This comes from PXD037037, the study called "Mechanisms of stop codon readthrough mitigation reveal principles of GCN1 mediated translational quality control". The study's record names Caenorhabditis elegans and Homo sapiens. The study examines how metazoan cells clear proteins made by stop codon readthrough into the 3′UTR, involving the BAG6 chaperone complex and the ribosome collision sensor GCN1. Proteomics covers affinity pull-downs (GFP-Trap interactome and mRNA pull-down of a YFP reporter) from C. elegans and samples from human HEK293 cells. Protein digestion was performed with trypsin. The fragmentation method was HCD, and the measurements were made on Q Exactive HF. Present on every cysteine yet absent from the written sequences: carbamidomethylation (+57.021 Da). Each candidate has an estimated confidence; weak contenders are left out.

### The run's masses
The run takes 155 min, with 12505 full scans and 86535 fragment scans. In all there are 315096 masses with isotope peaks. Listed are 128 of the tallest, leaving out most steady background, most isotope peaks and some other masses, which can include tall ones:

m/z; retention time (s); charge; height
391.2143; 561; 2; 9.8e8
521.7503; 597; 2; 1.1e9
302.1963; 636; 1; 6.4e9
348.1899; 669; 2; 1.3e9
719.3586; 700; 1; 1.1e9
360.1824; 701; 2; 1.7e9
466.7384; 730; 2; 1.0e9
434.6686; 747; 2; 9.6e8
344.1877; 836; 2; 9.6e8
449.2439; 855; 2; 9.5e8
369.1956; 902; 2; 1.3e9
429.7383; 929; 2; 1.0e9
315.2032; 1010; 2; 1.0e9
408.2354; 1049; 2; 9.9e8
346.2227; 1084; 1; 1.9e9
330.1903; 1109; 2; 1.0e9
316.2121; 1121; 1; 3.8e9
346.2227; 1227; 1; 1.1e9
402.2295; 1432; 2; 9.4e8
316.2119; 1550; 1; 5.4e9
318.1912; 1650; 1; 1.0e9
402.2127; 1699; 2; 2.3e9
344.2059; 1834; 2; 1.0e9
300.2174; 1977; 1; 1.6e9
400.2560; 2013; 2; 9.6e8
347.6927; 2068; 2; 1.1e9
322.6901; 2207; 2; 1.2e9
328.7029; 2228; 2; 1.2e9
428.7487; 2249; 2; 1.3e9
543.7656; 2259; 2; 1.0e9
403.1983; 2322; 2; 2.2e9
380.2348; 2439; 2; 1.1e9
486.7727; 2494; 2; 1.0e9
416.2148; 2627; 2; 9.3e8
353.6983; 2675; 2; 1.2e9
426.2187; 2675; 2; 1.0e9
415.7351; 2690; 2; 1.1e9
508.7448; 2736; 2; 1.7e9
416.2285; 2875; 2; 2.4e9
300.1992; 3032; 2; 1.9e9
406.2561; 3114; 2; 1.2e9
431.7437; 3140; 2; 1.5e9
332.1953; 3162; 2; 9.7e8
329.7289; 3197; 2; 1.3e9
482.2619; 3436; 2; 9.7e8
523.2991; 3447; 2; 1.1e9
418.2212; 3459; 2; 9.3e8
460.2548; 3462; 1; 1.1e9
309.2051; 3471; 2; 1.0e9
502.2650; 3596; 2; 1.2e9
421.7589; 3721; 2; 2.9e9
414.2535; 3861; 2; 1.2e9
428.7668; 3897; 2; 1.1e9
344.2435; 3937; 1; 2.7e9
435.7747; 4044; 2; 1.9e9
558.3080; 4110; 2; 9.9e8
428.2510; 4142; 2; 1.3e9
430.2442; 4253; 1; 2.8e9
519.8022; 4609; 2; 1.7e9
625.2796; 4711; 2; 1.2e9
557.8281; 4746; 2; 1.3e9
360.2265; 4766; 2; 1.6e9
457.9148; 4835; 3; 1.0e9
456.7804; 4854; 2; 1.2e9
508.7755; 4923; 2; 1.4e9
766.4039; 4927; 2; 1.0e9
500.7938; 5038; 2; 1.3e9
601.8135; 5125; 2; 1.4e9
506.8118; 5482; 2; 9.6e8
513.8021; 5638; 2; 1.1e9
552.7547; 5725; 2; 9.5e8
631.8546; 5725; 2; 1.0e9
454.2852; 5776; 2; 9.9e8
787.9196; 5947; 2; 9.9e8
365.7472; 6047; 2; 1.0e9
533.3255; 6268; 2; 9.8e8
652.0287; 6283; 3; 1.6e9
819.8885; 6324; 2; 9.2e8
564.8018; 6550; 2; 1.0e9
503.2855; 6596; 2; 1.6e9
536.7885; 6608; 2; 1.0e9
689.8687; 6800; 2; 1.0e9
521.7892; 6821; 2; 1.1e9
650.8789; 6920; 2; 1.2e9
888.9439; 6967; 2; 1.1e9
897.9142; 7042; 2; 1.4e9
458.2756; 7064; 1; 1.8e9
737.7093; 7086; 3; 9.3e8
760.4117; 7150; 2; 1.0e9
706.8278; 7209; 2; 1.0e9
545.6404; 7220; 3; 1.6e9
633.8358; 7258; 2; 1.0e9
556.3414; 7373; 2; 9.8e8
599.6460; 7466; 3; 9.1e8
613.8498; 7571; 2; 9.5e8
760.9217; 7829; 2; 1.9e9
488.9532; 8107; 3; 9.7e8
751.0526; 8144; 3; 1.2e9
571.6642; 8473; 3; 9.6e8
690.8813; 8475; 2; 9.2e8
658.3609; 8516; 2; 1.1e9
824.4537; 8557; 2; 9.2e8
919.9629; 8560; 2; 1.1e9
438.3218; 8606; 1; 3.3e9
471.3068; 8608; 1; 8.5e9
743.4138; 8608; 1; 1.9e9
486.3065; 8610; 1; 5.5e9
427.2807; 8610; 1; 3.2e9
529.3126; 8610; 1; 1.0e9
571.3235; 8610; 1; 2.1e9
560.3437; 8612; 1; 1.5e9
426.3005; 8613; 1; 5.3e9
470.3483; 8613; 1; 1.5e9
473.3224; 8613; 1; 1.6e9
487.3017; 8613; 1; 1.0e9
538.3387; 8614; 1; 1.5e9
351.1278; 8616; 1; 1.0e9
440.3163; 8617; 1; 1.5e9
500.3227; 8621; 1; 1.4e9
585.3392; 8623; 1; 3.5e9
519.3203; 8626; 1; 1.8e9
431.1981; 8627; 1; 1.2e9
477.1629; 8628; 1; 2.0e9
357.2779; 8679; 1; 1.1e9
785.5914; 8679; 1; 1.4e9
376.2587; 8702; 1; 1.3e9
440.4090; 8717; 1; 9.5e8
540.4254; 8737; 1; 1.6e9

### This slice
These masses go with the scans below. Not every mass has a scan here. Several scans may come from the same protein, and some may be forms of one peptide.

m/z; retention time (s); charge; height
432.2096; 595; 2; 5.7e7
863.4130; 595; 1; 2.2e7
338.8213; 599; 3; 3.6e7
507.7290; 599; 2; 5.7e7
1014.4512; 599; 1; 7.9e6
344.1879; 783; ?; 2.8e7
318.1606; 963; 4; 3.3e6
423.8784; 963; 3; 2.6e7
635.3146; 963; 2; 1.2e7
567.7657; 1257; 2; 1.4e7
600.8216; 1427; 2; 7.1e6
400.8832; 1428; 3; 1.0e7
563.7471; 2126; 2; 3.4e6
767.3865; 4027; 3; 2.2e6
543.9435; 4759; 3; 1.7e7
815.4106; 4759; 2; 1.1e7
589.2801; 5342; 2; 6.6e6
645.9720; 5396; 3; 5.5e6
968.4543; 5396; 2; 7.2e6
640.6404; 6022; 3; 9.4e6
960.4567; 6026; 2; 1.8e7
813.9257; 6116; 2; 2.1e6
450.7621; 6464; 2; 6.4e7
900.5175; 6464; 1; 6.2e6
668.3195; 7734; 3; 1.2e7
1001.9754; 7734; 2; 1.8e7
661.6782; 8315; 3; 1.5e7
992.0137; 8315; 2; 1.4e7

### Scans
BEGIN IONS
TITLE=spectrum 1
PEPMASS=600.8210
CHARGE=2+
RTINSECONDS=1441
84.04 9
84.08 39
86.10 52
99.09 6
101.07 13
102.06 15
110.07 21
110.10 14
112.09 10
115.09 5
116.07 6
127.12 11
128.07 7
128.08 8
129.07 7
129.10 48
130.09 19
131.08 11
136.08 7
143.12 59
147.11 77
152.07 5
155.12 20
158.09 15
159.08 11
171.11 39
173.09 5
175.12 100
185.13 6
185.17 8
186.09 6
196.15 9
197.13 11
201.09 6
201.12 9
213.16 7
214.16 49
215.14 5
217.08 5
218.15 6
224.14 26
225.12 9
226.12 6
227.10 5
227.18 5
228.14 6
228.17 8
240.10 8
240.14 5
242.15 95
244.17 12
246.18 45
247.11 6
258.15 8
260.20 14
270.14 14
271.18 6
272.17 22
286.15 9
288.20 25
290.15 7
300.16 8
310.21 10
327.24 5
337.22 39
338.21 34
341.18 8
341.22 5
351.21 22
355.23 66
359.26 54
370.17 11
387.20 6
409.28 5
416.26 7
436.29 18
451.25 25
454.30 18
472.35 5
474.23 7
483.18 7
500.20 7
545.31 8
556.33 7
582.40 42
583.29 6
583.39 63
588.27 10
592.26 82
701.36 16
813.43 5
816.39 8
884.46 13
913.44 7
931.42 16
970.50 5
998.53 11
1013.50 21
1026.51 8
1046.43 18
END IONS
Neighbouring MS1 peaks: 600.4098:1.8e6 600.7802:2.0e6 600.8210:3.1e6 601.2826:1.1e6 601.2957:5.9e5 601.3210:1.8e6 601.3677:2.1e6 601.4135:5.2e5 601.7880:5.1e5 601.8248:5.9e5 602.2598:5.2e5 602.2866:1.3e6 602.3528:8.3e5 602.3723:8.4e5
Putative peptide: AVEAEREQLR
Posterior probability: 0.99
Ion assignments: 84.04: imm(E-H2O), 86.10: imm(L/I), 101.07: imm(Q), 102.06: imm(E), 112.09: imm(R-NH3), 143.12: a2, 158.09: y1-NH3, 171.11: b2, 175.12: y1, 271.18: y2-NH3, 288.20: y2, 300.16: b3, 351.21: y5^2+, 416.26: y3, 451.25: y7^2+, 545.31: y4, 813.43: y6-NH3, 884.46: y7-NH3, 913.44: b8, 998.53: a9, 1013.50: y8-NH3, 1026.51: b9

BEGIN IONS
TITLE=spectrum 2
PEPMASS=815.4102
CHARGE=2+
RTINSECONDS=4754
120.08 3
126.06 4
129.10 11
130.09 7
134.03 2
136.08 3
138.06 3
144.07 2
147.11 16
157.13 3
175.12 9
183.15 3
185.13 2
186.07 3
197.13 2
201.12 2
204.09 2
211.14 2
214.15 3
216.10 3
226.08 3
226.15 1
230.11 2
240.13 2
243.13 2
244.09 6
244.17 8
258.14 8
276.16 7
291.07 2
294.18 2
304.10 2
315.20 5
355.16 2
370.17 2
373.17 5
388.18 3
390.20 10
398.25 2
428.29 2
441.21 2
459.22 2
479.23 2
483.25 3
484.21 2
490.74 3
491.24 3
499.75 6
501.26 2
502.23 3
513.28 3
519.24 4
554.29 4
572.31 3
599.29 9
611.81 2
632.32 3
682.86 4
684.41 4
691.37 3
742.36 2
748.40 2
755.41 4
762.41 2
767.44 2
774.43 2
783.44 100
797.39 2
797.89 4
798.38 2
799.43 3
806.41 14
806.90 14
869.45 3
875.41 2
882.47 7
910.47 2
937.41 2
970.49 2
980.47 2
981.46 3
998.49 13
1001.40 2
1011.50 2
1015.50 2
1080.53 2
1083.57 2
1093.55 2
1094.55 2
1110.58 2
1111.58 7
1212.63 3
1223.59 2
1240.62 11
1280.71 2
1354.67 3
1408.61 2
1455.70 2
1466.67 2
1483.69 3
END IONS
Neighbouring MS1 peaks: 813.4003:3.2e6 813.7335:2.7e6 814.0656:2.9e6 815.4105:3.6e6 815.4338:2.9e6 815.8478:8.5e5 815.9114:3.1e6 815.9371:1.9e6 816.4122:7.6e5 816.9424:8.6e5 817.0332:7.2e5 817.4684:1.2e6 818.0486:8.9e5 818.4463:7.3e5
Putative peptide: QIRDLENELENEK
Posterior probability: 0.99
Ion assignments: 129.10: y1-H2O, 130.09: y1-NH3, 147.11: y1, 214.15: a2, 258.14: y2-H2O, 276.16: y2, 373.17: y3-NH3, 390.20: y3, 398.25: b3, 490.74: b8-H2O^2+, 491.24: b8-NH3^2+, 499.75: b8^2+, 513.28: b4, 519.24: y4, 611.81: b10-H2O^2+, 632.32: y5, 742.36: b12^2+, 755.41: b6, 806.41: precursor-H2O^2+, 806.90: precursor-NH3^2+, 869.45: b7, 875.41: y7, 970.49: a8, 980.47: b8-H2O, 981.46: b8-NH3, 998.49: b8, 1094.55: b9-NH3, 1111.58: b9, 1212.63: a10, 1223.59: b10-NH3, 1240.62: b10, 1354.67: b11, 1455.70: a12, 1466.67: b12-NH3, 1483.69: b12

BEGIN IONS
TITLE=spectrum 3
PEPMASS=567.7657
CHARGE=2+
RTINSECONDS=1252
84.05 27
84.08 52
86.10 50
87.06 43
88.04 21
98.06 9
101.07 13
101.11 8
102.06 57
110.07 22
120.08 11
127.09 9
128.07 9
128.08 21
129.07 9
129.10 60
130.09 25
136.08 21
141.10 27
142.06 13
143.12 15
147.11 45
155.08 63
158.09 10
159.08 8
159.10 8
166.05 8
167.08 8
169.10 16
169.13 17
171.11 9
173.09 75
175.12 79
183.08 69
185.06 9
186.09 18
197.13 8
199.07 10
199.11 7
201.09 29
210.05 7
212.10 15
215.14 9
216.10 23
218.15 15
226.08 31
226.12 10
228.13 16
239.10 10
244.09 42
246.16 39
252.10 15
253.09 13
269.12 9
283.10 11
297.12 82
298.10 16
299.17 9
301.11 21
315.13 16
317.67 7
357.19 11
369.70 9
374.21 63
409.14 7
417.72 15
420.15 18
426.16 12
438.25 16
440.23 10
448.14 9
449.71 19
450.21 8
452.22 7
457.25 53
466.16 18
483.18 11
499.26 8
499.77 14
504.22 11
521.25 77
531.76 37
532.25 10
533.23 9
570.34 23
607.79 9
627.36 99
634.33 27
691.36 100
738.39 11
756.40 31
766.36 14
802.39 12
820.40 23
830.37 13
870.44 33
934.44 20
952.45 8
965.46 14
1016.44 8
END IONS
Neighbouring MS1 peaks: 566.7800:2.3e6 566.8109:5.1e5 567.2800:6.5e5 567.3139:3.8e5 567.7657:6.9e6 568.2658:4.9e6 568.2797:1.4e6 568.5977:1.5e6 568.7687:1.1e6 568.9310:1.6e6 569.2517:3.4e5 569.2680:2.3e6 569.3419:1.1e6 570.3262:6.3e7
Putative peptide: EANEGLM[Oxidation]QAR
Posterior probability: 0.99
Ion assignments: 84.05: imm(E-H2O), 86.10: imm(L/I), 87.06: imm(N), 101.07: imm(Q), 102.06: a1, 158.09: y1-NH3, 173.09: a2, 175.12: y1, 183.08: b2-H2O, 201.09: b2, 246.16: y2, 283.10: internal NEG-H2O, 297.12: b3-H2O, 298.10: b3-NH3, 301.11: internal NEG, 315.13: b3, 317.67: y5^2+, 357.19: y3-NH3, 374.21: y3, 426.16: b4-H2O, 457.25: y4-CH4SO, 483.18: b5-H2O, 504.22: y4-NH3, 521.25: y4, 570.34: y5-CH4SO, 627.36: y6-CH4SO, 634.33: y5, 691.36: y6, 756.40: y7-CH4SO, 802.39: y7-H2O, 820.40: y7, 870.44: y8-CH4SO, 934.44: y8

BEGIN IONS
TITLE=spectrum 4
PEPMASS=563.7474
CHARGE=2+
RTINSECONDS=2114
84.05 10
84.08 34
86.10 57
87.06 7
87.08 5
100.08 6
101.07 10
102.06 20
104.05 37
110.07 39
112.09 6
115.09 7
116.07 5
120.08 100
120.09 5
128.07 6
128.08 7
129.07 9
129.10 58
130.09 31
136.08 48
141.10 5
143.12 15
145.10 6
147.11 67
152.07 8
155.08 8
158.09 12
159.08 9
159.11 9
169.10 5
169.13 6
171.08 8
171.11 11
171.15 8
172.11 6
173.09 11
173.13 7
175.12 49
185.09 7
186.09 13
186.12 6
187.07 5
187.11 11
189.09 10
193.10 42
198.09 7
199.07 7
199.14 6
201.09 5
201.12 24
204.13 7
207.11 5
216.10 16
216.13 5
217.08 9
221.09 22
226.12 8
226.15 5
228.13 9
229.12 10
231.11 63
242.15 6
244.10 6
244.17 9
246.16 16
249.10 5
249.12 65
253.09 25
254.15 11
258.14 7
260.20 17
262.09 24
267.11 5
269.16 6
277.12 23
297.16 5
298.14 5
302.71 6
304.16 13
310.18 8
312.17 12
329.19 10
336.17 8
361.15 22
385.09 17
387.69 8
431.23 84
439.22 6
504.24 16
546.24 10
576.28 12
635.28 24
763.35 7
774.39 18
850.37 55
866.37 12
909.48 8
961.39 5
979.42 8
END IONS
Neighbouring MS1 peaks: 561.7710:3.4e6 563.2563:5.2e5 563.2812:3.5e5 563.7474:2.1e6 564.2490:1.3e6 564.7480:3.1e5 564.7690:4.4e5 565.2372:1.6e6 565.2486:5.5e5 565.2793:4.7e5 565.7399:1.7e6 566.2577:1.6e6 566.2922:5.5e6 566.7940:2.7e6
Putative peptide: FESQMAEER
Posterior probability: 0.99
Ion assignments: 84.05: imm(E-H2O), 101.07: imm(Q), 102.06: imm(E), 104.05: imm(M), 112.09: imm(R-NH3), 120.08: imm(F), 158.09: y1-NH3, 175.12: y1, 249.12: a2, 277.12: b2, 304.16: y2, 504.24: y4, 635.28: y5, 763.35: y6, 850.37: y7, 979.42: y8

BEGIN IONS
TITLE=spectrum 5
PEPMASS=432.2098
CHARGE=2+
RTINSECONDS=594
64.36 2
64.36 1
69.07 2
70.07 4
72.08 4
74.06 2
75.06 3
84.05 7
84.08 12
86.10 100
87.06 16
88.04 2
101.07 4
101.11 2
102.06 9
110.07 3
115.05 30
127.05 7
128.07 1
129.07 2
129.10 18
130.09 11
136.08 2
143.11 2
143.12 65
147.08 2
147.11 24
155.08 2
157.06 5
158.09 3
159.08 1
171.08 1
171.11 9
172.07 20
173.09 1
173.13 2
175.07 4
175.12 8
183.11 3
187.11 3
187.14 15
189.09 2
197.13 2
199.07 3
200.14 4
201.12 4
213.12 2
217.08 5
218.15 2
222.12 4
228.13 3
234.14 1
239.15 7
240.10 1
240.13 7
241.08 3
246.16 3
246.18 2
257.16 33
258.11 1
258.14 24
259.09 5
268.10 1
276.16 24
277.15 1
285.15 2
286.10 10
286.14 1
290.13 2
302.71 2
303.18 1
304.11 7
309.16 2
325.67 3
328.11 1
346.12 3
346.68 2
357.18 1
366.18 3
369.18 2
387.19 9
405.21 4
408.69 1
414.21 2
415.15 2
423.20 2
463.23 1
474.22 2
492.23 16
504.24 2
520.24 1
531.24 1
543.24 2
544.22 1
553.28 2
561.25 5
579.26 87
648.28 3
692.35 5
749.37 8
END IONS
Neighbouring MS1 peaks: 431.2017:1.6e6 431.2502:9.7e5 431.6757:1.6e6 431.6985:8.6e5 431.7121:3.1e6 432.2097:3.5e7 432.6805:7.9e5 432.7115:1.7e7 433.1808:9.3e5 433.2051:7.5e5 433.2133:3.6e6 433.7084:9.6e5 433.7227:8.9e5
Putative peptide: GGGISSEEK
Posterior probability: 0.99
Ion assignments: 84.05: imm(E-H2O), 84.08: imm(K-NH3), 86.10: imm(L/I), 87.06: a2, 101.11: imm(K), 102.06: imm(E), 115.05: b2, 129.10: y1-H2O, 130.09: y1-NH3, 143.12: internal GI-CO, 147.08: internal SS-CO, 147.11: y1, 157.06: internal SS-H2O, 171.11: internal GI, 172.07: b3, 173.13: internal IS-CO, 175.07: internal SS, 183.11: internal IS-H2O, 189.09: internal SE-CO, 199.07: internal SE-H2O, 201.12: internal IS, 217.08: internal SE, 228.13: internal GGI, 241.08: internal EE-H2O, 257.16: a4, 258.14: y2-H2O, 259.09: internal EE, 276.16: y2, 285.15: b4, 286.10: internal SSE-H2O, 290.13: y5^2+, 304.11: internal SSE, 328.11: internal SEE-H2O, 346.12: internal SEE, 346.68: y6^2+, 366.18: y7-H2O^2+, 387.19: y3-H2O, 474.22: y4-H2O, 492.23: y4, 561.25: y5-H2O, 579.26: y5, 692.35: y6, 749.37: y7

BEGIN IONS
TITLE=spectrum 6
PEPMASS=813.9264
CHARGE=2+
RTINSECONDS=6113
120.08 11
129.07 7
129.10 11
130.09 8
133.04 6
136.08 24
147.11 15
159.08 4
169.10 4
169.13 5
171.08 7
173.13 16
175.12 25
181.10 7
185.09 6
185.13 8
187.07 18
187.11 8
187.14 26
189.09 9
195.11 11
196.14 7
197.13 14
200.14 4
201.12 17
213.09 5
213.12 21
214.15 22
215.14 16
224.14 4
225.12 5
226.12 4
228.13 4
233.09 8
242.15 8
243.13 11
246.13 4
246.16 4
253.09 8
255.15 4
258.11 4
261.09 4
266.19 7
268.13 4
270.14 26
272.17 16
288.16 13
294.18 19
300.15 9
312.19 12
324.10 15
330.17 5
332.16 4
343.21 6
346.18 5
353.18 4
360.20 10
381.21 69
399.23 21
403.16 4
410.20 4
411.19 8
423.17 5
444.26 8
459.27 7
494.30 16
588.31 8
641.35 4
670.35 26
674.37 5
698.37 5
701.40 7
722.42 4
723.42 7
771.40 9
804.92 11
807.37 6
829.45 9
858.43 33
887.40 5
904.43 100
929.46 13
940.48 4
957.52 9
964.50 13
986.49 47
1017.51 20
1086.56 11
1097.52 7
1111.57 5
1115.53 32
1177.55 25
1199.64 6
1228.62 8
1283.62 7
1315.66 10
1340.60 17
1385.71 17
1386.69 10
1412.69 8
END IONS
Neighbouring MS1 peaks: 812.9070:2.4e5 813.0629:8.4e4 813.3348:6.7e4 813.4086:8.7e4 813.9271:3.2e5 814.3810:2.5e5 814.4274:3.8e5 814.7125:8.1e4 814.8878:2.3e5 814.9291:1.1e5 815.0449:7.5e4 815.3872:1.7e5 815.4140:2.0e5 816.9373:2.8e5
Putative peptide: QIGELEQQLEVANR
Posterior probability: 0.99
Ion assignments: 175.12: y1, 214.15: a2, 224.14: b2-H2O, 225.12: b2-NH3, 242.15: b2, 360.20: y3, 410.20: b4-H2O, 411.19: b4-NH3, 459.27: y4, 588.31: y5, 701.40: y6, 804.92: precursor-H2O^2+, 829.45: y7, 940.48: y8-NH3, 957.52: y8, 1086.56: y9, 1199.64: y10, 1385.71: y12

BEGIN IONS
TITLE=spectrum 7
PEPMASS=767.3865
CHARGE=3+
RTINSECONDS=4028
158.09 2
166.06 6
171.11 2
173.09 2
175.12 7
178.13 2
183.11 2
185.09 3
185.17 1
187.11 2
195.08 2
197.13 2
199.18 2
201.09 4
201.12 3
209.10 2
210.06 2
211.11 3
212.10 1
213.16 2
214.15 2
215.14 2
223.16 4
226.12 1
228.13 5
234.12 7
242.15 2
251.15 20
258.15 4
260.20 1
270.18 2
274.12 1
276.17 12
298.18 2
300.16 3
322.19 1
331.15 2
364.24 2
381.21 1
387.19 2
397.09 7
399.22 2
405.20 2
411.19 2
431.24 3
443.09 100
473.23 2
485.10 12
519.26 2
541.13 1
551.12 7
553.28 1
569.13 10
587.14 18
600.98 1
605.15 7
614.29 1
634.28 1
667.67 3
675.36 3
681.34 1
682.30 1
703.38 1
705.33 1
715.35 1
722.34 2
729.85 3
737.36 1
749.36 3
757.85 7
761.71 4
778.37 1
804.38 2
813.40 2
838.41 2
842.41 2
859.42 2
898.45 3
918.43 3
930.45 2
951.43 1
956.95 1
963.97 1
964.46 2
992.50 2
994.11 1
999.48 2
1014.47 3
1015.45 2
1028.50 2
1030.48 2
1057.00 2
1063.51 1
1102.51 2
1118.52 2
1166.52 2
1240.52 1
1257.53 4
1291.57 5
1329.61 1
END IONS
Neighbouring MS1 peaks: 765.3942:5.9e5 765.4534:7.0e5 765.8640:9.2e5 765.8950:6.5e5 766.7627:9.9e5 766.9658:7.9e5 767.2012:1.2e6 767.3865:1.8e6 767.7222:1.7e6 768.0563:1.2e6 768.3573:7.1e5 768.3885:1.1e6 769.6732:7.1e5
Against scan 1, this peptide measures about 1099.51 Da heavier. Recurring here: that scan's b2, b3 and y1.
Putative peptide: AVEAEREQLREANEGLMQAR
Posterior probability: 0.90
Ion assignments: 158.09: y1-NH3, 171.11: b2, 175.12: y1, 300.16: b3, 667.67: y17^3+, 675.36: y6, 761.71: precursor-NH3^3+, 804.38: b14-H2O^2+, 813.40: b14^2+, 898.45: b16^2+, 918.43: y8, 956.95: y16-NH3^2+, 963.97: b17^2+, 992.50: y17-NH3^2+, 1057.00: y18-NH3^2+, 1063.51: b19^2+, 1118.52: y10

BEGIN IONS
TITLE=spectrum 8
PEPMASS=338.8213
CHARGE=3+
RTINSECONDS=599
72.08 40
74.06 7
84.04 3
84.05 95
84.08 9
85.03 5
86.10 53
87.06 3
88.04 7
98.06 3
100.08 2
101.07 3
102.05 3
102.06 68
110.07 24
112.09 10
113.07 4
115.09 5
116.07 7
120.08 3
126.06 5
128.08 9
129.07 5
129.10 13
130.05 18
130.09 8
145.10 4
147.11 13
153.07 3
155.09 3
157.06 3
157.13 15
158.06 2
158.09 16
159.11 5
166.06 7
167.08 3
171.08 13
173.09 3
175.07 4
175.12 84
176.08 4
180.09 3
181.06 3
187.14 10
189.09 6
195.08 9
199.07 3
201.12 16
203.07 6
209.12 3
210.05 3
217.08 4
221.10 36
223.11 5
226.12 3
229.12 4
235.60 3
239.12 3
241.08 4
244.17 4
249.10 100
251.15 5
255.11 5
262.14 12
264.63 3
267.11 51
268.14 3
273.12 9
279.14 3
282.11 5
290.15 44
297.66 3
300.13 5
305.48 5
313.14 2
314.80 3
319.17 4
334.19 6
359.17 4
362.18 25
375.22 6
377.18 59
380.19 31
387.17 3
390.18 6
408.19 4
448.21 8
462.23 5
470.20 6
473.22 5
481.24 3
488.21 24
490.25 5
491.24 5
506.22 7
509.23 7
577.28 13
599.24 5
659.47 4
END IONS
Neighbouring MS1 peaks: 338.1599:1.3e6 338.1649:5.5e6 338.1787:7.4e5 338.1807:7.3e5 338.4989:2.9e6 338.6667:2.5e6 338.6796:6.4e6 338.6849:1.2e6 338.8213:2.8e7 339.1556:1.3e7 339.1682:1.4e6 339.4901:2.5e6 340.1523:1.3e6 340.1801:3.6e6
Putative peptide: EHLEESDR
Posterior probability: 0.99
Ion assignments: 84.05: imm(E-H2O), 86.10: imm(L/I), 88.04: imm(D), 102.06: a1, 110.07: imm(H), 112.09: imm(R-NH3), 158.09: y1-NH3, 175.07: internal SD-CO, 175.12: y1, 180.09: y3-H2O^2+, 189.09: y3^2+, 199.07: internal ES-H2O, 203.07: internal SD, 217.08: internal ES, 239.12: a2, 249.10: b2-H2O, 251.15: internal HL, 267.11: b2, 273.12: y2-NH3, 290.15: y2, 359.17: y3-H2O, 362.18: b3-H2O, 377.18: y3, 380.19: b3, 488.21: y4-H2O, 506.22: y4, 509.23: b4

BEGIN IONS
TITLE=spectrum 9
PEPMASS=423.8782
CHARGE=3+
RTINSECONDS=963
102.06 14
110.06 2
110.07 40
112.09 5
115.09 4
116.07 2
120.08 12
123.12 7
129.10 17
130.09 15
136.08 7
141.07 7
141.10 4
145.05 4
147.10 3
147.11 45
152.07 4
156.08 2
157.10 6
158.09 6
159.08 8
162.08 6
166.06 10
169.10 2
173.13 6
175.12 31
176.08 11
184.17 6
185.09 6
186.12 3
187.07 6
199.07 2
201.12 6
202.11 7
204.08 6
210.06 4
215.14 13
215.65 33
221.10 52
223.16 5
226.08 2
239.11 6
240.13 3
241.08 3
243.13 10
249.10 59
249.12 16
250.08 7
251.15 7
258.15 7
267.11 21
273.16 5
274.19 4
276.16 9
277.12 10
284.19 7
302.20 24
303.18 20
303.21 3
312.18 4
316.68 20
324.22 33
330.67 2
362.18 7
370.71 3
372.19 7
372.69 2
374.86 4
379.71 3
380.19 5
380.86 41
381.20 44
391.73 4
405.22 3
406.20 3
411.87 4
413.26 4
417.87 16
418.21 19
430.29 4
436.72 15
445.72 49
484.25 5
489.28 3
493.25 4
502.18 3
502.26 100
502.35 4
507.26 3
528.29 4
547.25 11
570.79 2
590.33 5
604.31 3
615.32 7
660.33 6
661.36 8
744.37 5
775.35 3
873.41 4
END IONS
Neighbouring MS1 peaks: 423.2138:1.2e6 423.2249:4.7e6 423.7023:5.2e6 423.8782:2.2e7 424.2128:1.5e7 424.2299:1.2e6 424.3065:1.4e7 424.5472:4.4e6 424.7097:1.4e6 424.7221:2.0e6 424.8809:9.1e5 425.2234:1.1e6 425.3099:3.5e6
Against scan 8, this peptide measures about 255.17 Da heavier. Shared peaks include that scan's b2, b3 and y1. Moved by the same mass, divided by the ion's charge: that scan's y3^2+ to 316.68 (y5^2+ here).
Putative peptide: EHLEESDRVR
Posterior probability: 0.99
Ion assignments: 102.06: a1, 110.07: imm(H), 112.09: imm(R-NH3), 158.09: y1-NH3, 175.12: y1, 215.14: internal LE-CO, 215.65: y3^2+, 223.16: internal HL-CO, 239.11: a2, 243.13: internal LE, 249.10: b2-H2O, 251.15: internal HL, 267.11: b2, 273.16: y4^2+, 274.19: y2, 316.68: y5^2+, 362.18: b3-H2O, 372.19: y6-H2O^2+, 372.69: y6-NH3^2+, 380.19: b3, 380.86: y9^3+, 381.20: y6^2+, 413.26: y3-NH3, 417.87: precursor-H2O^3+, 418.21: precursor-H2O^3+ 13C, 430.29: y3, 436.72: y7-H2O^2+, 445.72: y7^2+, 493.25: y8-H2O^2+, 502.26: y8^2+, 528.29: y4-NH3, 570.79: y9^2+, 615.32: y5-NH3, 744.37: y6-NH3, 873.41: y7-NH3

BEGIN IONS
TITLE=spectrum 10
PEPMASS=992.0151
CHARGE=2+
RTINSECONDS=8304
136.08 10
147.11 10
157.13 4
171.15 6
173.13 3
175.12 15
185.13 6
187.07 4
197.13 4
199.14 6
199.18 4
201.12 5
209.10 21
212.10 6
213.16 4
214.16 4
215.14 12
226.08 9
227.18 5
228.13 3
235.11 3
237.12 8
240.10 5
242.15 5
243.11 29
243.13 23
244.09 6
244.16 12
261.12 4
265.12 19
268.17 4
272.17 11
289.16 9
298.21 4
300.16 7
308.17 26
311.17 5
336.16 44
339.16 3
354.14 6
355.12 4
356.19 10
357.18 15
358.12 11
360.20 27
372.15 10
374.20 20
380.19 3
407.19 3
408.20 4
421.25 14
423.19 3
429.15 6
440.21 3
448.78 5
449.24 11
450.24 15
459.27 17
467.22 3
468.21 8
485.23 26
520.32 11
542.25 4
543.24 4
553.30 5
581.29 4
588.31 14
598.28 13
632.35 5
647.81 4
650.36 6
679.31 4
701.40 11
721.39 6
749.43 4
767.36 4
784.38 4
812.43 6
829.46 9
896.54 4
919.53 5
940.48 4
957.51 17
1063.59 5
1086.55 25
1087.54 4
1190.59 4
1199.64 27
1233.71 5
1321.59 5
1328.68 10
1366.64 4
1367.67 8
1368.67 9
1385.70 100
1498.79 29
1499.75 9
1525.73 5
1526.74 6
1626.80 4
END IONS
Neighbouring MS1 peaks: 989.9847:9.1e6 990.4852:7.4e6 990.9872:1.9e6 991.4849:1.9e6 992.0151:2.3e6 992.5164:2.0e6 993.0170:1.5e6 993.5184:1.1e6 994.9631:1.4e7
Against scan 6, this peptide measures about 356.18 Da heavier. Shared peaks include scan 6's y4, y5, y6, y7, y8, y9, y10 and y12.
Putative peptide: IENQIGELEQQLEVANR
Posterior probability: 0.99
Ion assignments: 175.12: y1, 187.07: internal GE, 214.16: internal QI-CO, 215.14: a2, 226.08: internal EN-H2O, 242.15: internal QI, 243.11: internal NQ, 243.13: b2, 244.09: internal EN, 289.16: y2, 300.16: internal IGE, 339.16: b3-H2O, 354.14: internal ENQ-H2O, 356.19: internal NQI, 357.18: b3, 360.20: y3, 372.15: internal ENQ, 459.27: y4, 467.22: b4-H2O, 468.21: b4-NH3, 485.23: b4, 581.29: b5-NH3, 588.31: y5, 701.40: y6, 767.36: b7-NH3, 784.38: b7, 812.43: y7-NH3, 829.46: y7, 940.48: y8-NH3, 957.51: y8, 1086.55: y9, 1199.64: y10, 1328.68: y11, 1368.67: y12-NH3, 1385.70: y12, 1498.79: y13

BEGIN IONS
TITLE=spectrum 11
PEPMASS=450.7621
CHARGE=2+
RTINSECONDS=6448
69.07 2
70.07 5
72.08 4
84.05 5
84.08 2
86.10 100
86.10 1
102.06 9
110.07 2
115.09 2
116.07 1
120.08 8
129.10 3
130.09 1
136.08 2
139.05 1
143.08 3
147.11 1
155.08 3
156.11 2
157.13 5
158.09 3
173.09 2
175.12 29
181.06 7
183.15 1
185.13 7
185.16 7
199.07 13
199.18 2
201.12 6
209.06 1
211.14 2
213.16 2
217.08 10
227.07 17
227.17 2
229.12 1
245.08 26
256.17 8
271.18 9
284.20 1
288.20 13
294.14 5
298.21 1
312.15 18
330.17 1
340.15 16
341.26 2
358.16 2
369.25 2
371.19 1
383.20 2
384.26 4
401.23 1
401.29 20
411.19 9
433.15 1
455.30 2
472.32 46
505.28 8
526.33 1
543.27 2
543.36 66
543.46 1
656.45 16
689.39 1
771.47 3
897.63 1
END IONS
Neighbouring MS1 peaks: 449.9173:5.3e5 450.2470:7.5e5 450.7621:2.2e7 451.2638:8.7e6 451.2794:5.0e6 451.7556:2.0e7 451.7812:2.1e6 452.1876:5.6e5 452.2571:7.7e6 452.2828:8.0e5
Putative peptide: EDIAALLR
Posterior probability: 0.98
Ion assignments: 84.05: imm(E-H2O), 86.10: imm(L/I), 102.06: a1, 115.09: internal AA-CO, 143.08: internal AA, 157.13: internal IA-CO, 158.09: y1-NH3, 175.12: y1, 185.13: internal IA, 199.18: internal LL-CO, 201.12: internal DI-CO, 217.08: a2, 227.07: b2-H2O, 227.17: internal LL, 229.12: internal DI, 245.08: b2, 256.17: internal IAA, 271.18: y2-NH3, 288.20: y2, 298.21: internal ALL, 330.17: a3, 340.15: b3-H2O, 358.16: b3, 369.25: internal IAAL, 371.19: internal DIAA, 384.26: y3-NH3, 401.29: y3, 411.19: b4-H2O, 455.30: y4-NH3, 472.32: y4, 526.33: y5-NH3, 543.36: y5, 656.45: y6, 771.47: y7

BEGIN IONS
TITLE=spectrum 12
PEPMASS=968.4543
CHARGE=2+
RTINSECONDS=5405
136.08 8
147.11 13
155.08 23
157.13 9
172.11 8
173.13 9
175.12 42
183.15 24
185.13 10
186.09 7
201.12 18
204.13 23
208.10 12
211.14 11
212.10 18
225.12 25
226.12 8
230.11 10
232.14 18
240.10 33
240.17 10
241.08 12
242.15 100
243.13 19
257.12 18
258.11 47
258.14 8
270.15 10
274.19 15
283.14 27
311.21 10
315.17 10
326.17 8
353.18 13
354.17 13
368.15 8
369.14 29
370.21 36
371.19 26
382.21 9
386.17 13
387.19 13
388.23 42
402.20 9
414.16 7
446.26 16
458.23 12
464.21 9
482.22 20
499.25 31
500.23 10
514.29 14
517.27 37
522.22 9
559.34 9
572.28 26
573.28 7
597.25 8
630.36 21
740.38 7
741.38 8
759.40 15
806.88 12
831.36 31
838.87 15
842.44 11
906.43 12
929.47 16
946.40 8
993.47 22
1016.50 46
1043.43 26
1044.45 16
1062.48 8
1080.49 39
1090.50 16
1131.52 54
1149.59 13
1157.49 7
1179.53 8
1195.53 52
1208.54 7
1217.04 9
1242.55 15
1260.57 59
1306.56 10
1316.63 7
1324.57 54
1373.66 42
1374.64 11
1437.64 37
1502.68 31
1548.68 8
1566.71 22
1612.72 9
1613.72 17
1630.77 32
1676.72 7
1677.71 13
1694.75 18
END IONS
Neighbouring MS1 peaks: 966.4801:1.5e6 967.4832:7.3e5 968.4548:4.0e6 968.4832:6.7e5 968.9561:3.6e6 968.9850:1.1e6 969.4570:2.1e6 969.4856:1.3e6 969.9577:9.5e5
Putative peptide: IQQELEDSSM[Oxidation]ELENVR
Posterior probability: 0.99
Ion assignments: 175.12: y1, 225.12: b2-NH3, 242.15: b2, 274.19: y2, 353.18: b3-NH3, 368.15: internal QQE-H2O, 370.21: b3, 371.19: internal QEL, 386.17: internal QQE, 388.23: y3, 482.22: b4-NH3, 499.25: b4, 500.23: internal QELE, 517.27: y4, 630.36: y5, 741.38: b6, 759.40: y6, 838.87: y14-H2O^2+, 842.44: y7-CH4SO, 906.43: y7, 929.47: y8-CH4SO, 993.47: y8, 1016.50: y9-CH4SO, 1062.48: y9-H2O, 1080.49: y9, 1131.52: y10-CH4SO, 1195.53: y10, 1242.55: b11-CH4SO, 1260.57: y11-CH4SO, 1306.56: b11, 1324.57: y11, 1373.66: y12-CH4SO, 1437.64: y12, 1548.68: b13, 1566.71: y13, 1630.77: y14-CH4SO, 1676.72: y14-H2O, 1677.71: y14-NH3, 1694.75: y14

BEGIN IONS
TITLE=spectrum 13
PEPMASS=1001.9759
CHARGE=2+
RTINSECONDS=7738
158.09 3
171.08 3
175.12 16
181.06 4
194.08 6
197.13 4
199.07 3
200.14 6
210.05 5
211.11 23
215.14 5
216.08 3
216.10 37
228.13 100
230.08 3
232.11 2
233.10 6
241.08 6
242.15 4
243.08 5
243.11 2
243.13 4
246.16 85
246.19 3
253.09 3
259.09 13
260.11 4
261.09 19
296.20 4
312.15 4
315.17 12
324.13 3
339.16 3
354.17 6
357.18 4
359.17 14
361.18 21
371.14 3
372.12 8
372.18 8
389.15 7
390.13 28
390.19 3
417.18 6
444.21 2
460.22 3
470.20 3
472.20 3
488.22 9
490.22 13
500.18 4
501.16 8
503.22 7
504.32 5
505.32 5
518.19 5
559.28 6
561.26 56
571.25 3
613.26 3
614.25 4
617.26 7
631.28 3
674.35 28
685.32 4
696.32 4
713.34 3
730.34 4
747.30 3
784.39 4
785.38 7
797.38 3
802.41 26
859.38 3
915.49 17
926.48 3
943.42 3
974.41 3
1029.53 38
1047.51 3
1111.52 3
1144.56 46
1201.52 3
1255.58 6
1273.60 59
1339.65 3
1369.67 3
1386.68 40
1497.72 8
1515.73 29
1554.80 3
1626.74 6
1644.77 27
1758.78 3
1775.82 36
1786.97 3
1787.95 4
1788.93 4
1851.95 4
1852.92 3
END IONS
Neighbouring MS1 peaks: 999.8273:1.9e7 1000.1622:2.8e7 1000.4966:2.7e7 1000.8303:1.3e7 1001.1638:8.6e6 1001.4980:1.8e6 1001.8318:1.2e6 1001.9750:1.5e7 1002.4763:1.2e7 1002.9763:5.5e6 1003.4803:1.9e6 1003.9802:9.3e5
Putative peptide: VQMEELEDNLQIAEDAR
Posterior probability: 0.99
Ion assignments: 158.09: y1-NH3, 175.12: y1, 200.14: a2, 211.11: b2-NH3, 215.14: internal EL-CO, 228.13: b2, 230.08: internal DN, 232.11: internal QM-CO, 233.10: internal ME-CO, 241.08: internal EE-H2O, 242.15: internal LQ, 243.08: internal ME-H2O, 243.13: internal EL, 246.16: y2, 259.09: internal EE, 260.11: internal QM, 261.09: internal ME, 354.17: internal EEL-H2O, 359.17: b3, 361.18: y3, 371.14: internal QME-H2O, 372.12: internal MEE-H2O, 372.18: internal EEL, 389.15: internal QME, 390.13: internal MEE, 460.22: a4, 470.20: b4-H2O, 472.20: internal LEDN, 488.22: b4, 490.22: y4, 503.22: internal MEEL, 518.19: internal QMEE, 561.26: y5, 617.26: b5, 674.35: y6, 730.34: b6, 785.38: y7-NH3, 802.41: y7, 859.38: b7, 915.49: y8, 943.42: y16-H2O^2+, 974.41: b8, 1029.53: y9, 1144.56: y10, 1255.58: y11-H2O, 1273.60: y11, 1369.67: y12-NH3, 1386.68: y12, 1497.72: y13-H2O, 1515.73: y13, 1644.77: y14, 1758.78: y15-NH3, 1775.82: y15

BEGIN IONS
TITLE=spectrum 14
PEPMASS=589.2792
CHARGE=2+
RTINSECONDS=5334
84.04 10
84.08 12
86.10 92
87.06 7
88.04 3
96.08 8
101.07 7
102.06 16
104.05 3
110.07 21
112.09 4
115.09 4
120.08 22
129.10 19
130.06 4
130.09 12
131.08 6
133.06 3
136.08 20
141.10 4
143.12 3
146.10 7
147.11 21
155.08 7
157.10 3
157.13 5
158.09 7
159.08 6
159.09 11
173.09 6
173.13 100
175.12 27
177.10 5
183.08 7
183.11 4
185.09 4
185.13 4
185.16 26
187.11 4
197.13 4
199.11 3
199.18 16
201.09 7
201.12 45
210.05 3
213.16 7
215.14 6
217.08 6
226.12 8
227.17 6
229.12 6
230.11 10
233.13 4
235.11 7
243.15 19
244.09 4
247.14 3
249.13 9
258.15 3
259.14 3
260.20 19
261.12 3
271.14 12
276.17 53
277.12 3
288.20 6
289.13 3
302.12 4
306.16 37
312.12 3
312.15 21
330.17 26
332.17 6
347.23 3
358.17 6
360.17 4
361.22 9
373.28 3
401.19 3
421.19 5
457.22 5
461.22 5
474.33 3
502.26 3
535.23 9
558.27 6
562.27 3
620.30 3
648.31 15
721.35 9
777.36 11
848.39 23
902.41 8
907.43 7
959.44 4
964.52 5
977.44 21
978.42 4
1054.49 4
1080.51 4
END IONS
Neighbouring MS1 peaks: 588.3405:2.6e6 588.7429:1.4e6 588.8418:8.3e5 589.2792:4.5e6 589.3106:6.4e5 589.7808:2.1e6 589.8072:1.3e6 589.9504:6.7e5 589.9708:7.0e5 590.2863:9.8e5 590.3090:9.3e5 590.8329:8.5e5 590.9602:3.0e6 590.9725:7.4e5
Putative peptide: SLEAELNDMR
Posterior probability: 0.99
Ion assignments: 84.04: imm(E-H2O), 86.10: imm(L/I), 87.06: imm(N), 88.04: imm(D), 102.06: imm(E), 104.05: imm(M), 112.09: imm(R-NH3), 158.09: y1-NH3, 173.09: internal EA-CO, 173.13: a2, 175.12: y1, 183.08: internal EA-H2O, 183.11: b2-H2O, 201.09: internal EA, 201.12: b2, 289.13: y2-NH3, 306.16: y2, 312.15: b3-H2O, 330.17: b3, 421.19: y3, 535.23: y4, 648.31: y5, 777.36: y6, 848.39: y7, 977.44: y8

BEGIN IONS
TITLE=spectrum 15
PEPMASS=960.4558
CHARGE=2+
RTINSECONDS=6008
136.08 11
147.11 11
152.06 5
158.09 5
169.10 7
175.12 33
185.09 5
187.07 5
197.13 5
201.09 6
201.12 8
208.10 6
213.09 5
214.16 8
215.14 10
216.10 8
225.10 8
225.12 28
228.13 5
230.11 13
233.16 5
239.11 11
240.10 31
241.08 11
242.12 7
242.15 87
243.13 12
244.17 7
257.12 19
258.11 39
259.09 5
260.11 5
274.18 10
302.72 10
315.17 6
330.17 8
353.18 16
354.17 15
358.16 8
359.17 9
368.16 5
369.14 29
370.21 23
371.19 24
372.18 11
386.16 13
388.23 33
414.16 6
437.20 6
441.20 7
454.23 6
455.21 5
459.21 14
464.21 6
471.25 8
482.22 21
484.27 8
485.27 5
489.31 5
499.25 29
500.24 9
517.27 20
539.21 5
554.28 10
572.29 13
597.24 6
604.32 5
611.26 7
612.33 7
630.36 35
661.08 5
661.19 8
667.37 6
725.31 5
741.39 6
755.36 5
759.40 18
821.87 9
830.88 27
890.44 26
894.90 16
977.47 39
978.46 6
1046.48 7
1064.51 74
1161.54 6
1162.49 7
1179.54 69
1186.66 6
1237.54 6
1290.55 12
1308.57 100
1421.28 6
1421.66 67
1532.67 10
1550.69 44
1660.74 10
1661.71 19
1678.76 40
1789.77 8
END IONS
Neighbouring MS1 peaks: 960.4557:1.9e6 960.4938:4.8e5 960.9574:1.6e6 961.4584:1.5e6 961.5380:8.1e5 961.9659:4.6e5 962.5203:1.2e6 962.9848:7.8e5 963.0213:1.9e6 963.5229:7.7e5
Compared with scan 12, the neutral mass is about 16.00 Da lighter. The peaks in common include that scan's b3, b4, y1, y2, y3, y4, y5 and y6. Moved by the same mass: scan 12's b11 to 1290.55, b13 to 1532.67, y7 to 890.44, y8 to 977.47, y9 to 1064.51.
Putative peptide: IQQELEDSSMELENVR
Posterior probability: 0.99
Ion assignments: 158.09: y1-NH3, 175.12: y1, 214.16: a2, 215.14: internal EL-CO, 225.12: b2-NH3, 230.11: internal QE-CO, 240.10: internal QE-H2O, 242.15: b2, 243.13: internal EL, 257.12: internal QQ, 258.11: internal QE, 274.18: y2, 353.18: b3-NH3, 354.17: internal ELE-H2O, 358.16: internal LED, 368.16: internal QQE-H2O, 370.21: b3, 371.19: internal QEL, 372.18: internal ELE, 386.16: internal QQE, 388.23: y3, 471.25: a4, 482.22: b4-NH3, 499.25: b4, 500.24: y4-NH3, 517.27: y4, 612.33: b5, 630.36: y5, 759.40: y6, 830.88: y14-H2O^2+, 890.44: y7, 894.90: y15-H2O^2+, 977.47: y8, 1046.48: y9-H2O, 1064.51: y9, 1179.54: y10, 1290.55: b11, 1308.57: y11, 1421.66: y12, 1532.67: b13, 1550.69: y13, 1660.74: y14-H2O, 1661.71: y14-NH3, 1678.76: y14, 1789.77: y15-NH3

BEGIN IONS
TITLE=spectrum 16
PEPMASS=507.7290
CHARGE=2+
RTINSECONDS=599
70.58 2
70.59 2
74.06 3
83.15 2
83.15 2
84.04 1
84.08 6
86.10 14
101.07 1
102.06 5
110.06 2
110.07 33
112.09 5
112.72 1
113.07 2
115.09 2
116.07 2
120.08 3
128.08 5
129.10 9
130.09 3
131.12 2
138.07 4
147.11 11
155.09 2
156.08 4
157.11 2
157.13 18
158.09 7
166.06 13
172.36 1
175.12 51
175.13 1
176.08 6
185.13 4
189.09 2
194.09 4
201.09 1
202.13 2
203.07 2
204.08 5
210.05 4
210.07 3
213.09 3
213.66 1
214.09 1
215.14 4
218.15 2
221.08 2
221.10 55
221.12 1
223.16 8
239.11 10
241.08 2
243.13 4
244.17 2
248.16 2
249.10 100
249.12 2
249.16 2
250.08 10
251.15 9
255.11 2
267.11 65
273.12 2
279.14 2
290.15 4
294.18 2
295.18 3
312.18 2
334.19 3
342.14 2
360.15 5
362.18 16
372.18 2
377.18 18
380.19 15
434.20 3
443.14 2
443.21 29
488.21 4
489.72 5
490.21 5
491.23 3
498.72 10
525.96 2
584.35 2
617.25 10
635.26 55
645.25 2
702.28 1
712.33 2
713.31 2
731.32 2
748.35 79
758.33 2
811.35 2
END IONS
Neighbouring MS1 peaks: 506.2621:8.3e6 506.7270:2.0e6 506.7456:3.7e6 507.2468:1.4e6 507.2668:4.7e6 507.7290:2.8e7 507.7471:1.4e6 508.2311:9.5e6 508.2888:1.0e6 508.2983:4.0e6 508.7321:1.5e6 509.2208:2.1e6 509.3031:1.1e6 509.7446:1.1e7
Same neutral mass as scan 8, at another charge and at about the same time. Recurring here: that scan's b2, b3, y1, y2 and y3.
Putative peptide: EHLEESDR
Posterior probability: 0.99
Ion assignments: 84.04: imm(E-H2O), 86.10: imm(L/I), 102.06: a1, 110.07: imm(H), 112.09: imm(R-NH3), 157.11: y1-H2O, 158.09: y1-NH3, 175.12: y1, 203.07: internal SD, 215.14: internal LE-CO, 223.16: internal HL-CO, 239.11: a2, 243.13: internal LE, 249.10: b2-H2O, 251.15: internal HL, 267.11: b2, 273.12: y2-NH3, 290.15: y2, 360.15: y3-NH3, 362.18: b3-H2O, 372.18: internal LEE, 377.18: y3, 380.19: b3, 434.20: y7-H2O^2+, 443.21: y7^2+, 488.21: y4-H2O, 491.23: b4-H2O, 498.72: precursor-H2O^2+, 617.25: y5-H2O, 635.26: y5, 731.32: y6-NH3, 748.35: y6

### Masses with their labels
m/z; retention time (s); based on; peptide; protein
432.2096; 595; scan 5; GGGISSEEK; nmy-1
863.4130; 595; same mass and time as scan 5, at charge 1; GGGISSEEK; nmy-1
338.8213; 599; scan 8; EHLEESDR; nmy-1
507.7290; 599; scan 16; EHLEESDR; nmy-1
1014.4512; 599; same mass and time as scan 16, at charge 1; EHLEESDR; nmy-1
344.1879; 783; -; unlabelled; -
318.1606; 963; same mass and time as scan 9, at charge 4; EHLEESDRVR; nmy-1
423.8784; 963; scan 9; EHLEESDRVR; nmy-1
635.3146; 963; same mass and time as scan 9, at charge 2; EHLEESDRVR; nmy-1
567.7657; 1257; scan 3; EANEGLM[Oxidation]QAR; nmy-1
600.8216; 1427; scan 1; AVEAEREQLR; nmy-1
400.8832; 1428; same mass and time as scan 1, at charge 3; AVEAEREQLR; nmy-1
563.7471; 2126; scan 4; FESQMAEER; nmy-1
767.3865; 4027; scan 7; AVEAEREQLREANEGLMQAR; nmy-1
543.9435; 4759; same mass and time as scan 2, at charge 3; QIRDLENELENEK; nmy-1
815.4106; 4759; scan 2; QIRDLENELENEK; nmy-1
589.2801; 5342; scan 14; SLEAELNDMR; nmy-1
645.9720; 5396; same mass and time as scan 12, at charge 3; IQQELEDSSM[Oxidation]ELENVR; nmy-1
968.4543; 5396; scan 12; IQQELEDSSM[Oxidation]ELENVR; nmy-1
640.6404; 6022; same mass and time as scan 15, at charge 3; IQQELEDSSMELENVR; nmy-1
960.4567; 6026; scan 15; IQQELEDSSMELENVR; nmy-1
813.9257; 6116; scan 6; QIGELEQQLEVANR; nmy-1
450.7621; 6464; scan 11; EDIAALLR; nmy-1
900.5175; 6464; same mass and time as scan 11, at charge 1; EDIAALLR; nmy-1
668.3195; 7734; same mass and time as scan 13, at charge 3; VQMEELEDNLQIAEDAR; nmy-1
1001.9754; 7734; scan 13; VQMEELEDNLQIAEDAR; nmy-1
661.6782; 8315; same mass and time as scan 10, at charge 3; IENQIGELEQQLEVANR; nmy-1
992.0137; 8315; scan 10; IENQIGELEQQLEVANR; nmy-1

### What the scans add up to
- Scans 1, 2, 3, 4, 5, 6, 7, 8, 9, 10, 11, 12, 13, 14, 15 and 16: 14 peptides of Myosin-11 (nmy-1, Q20641). These scans cover residues 1422-1437, 1450-1458, 1494-1503, 1533-1559, 1594-1606, 1619-1635, 1666-1673, 1681-1700 and 1717-1725 of its 1963 residues.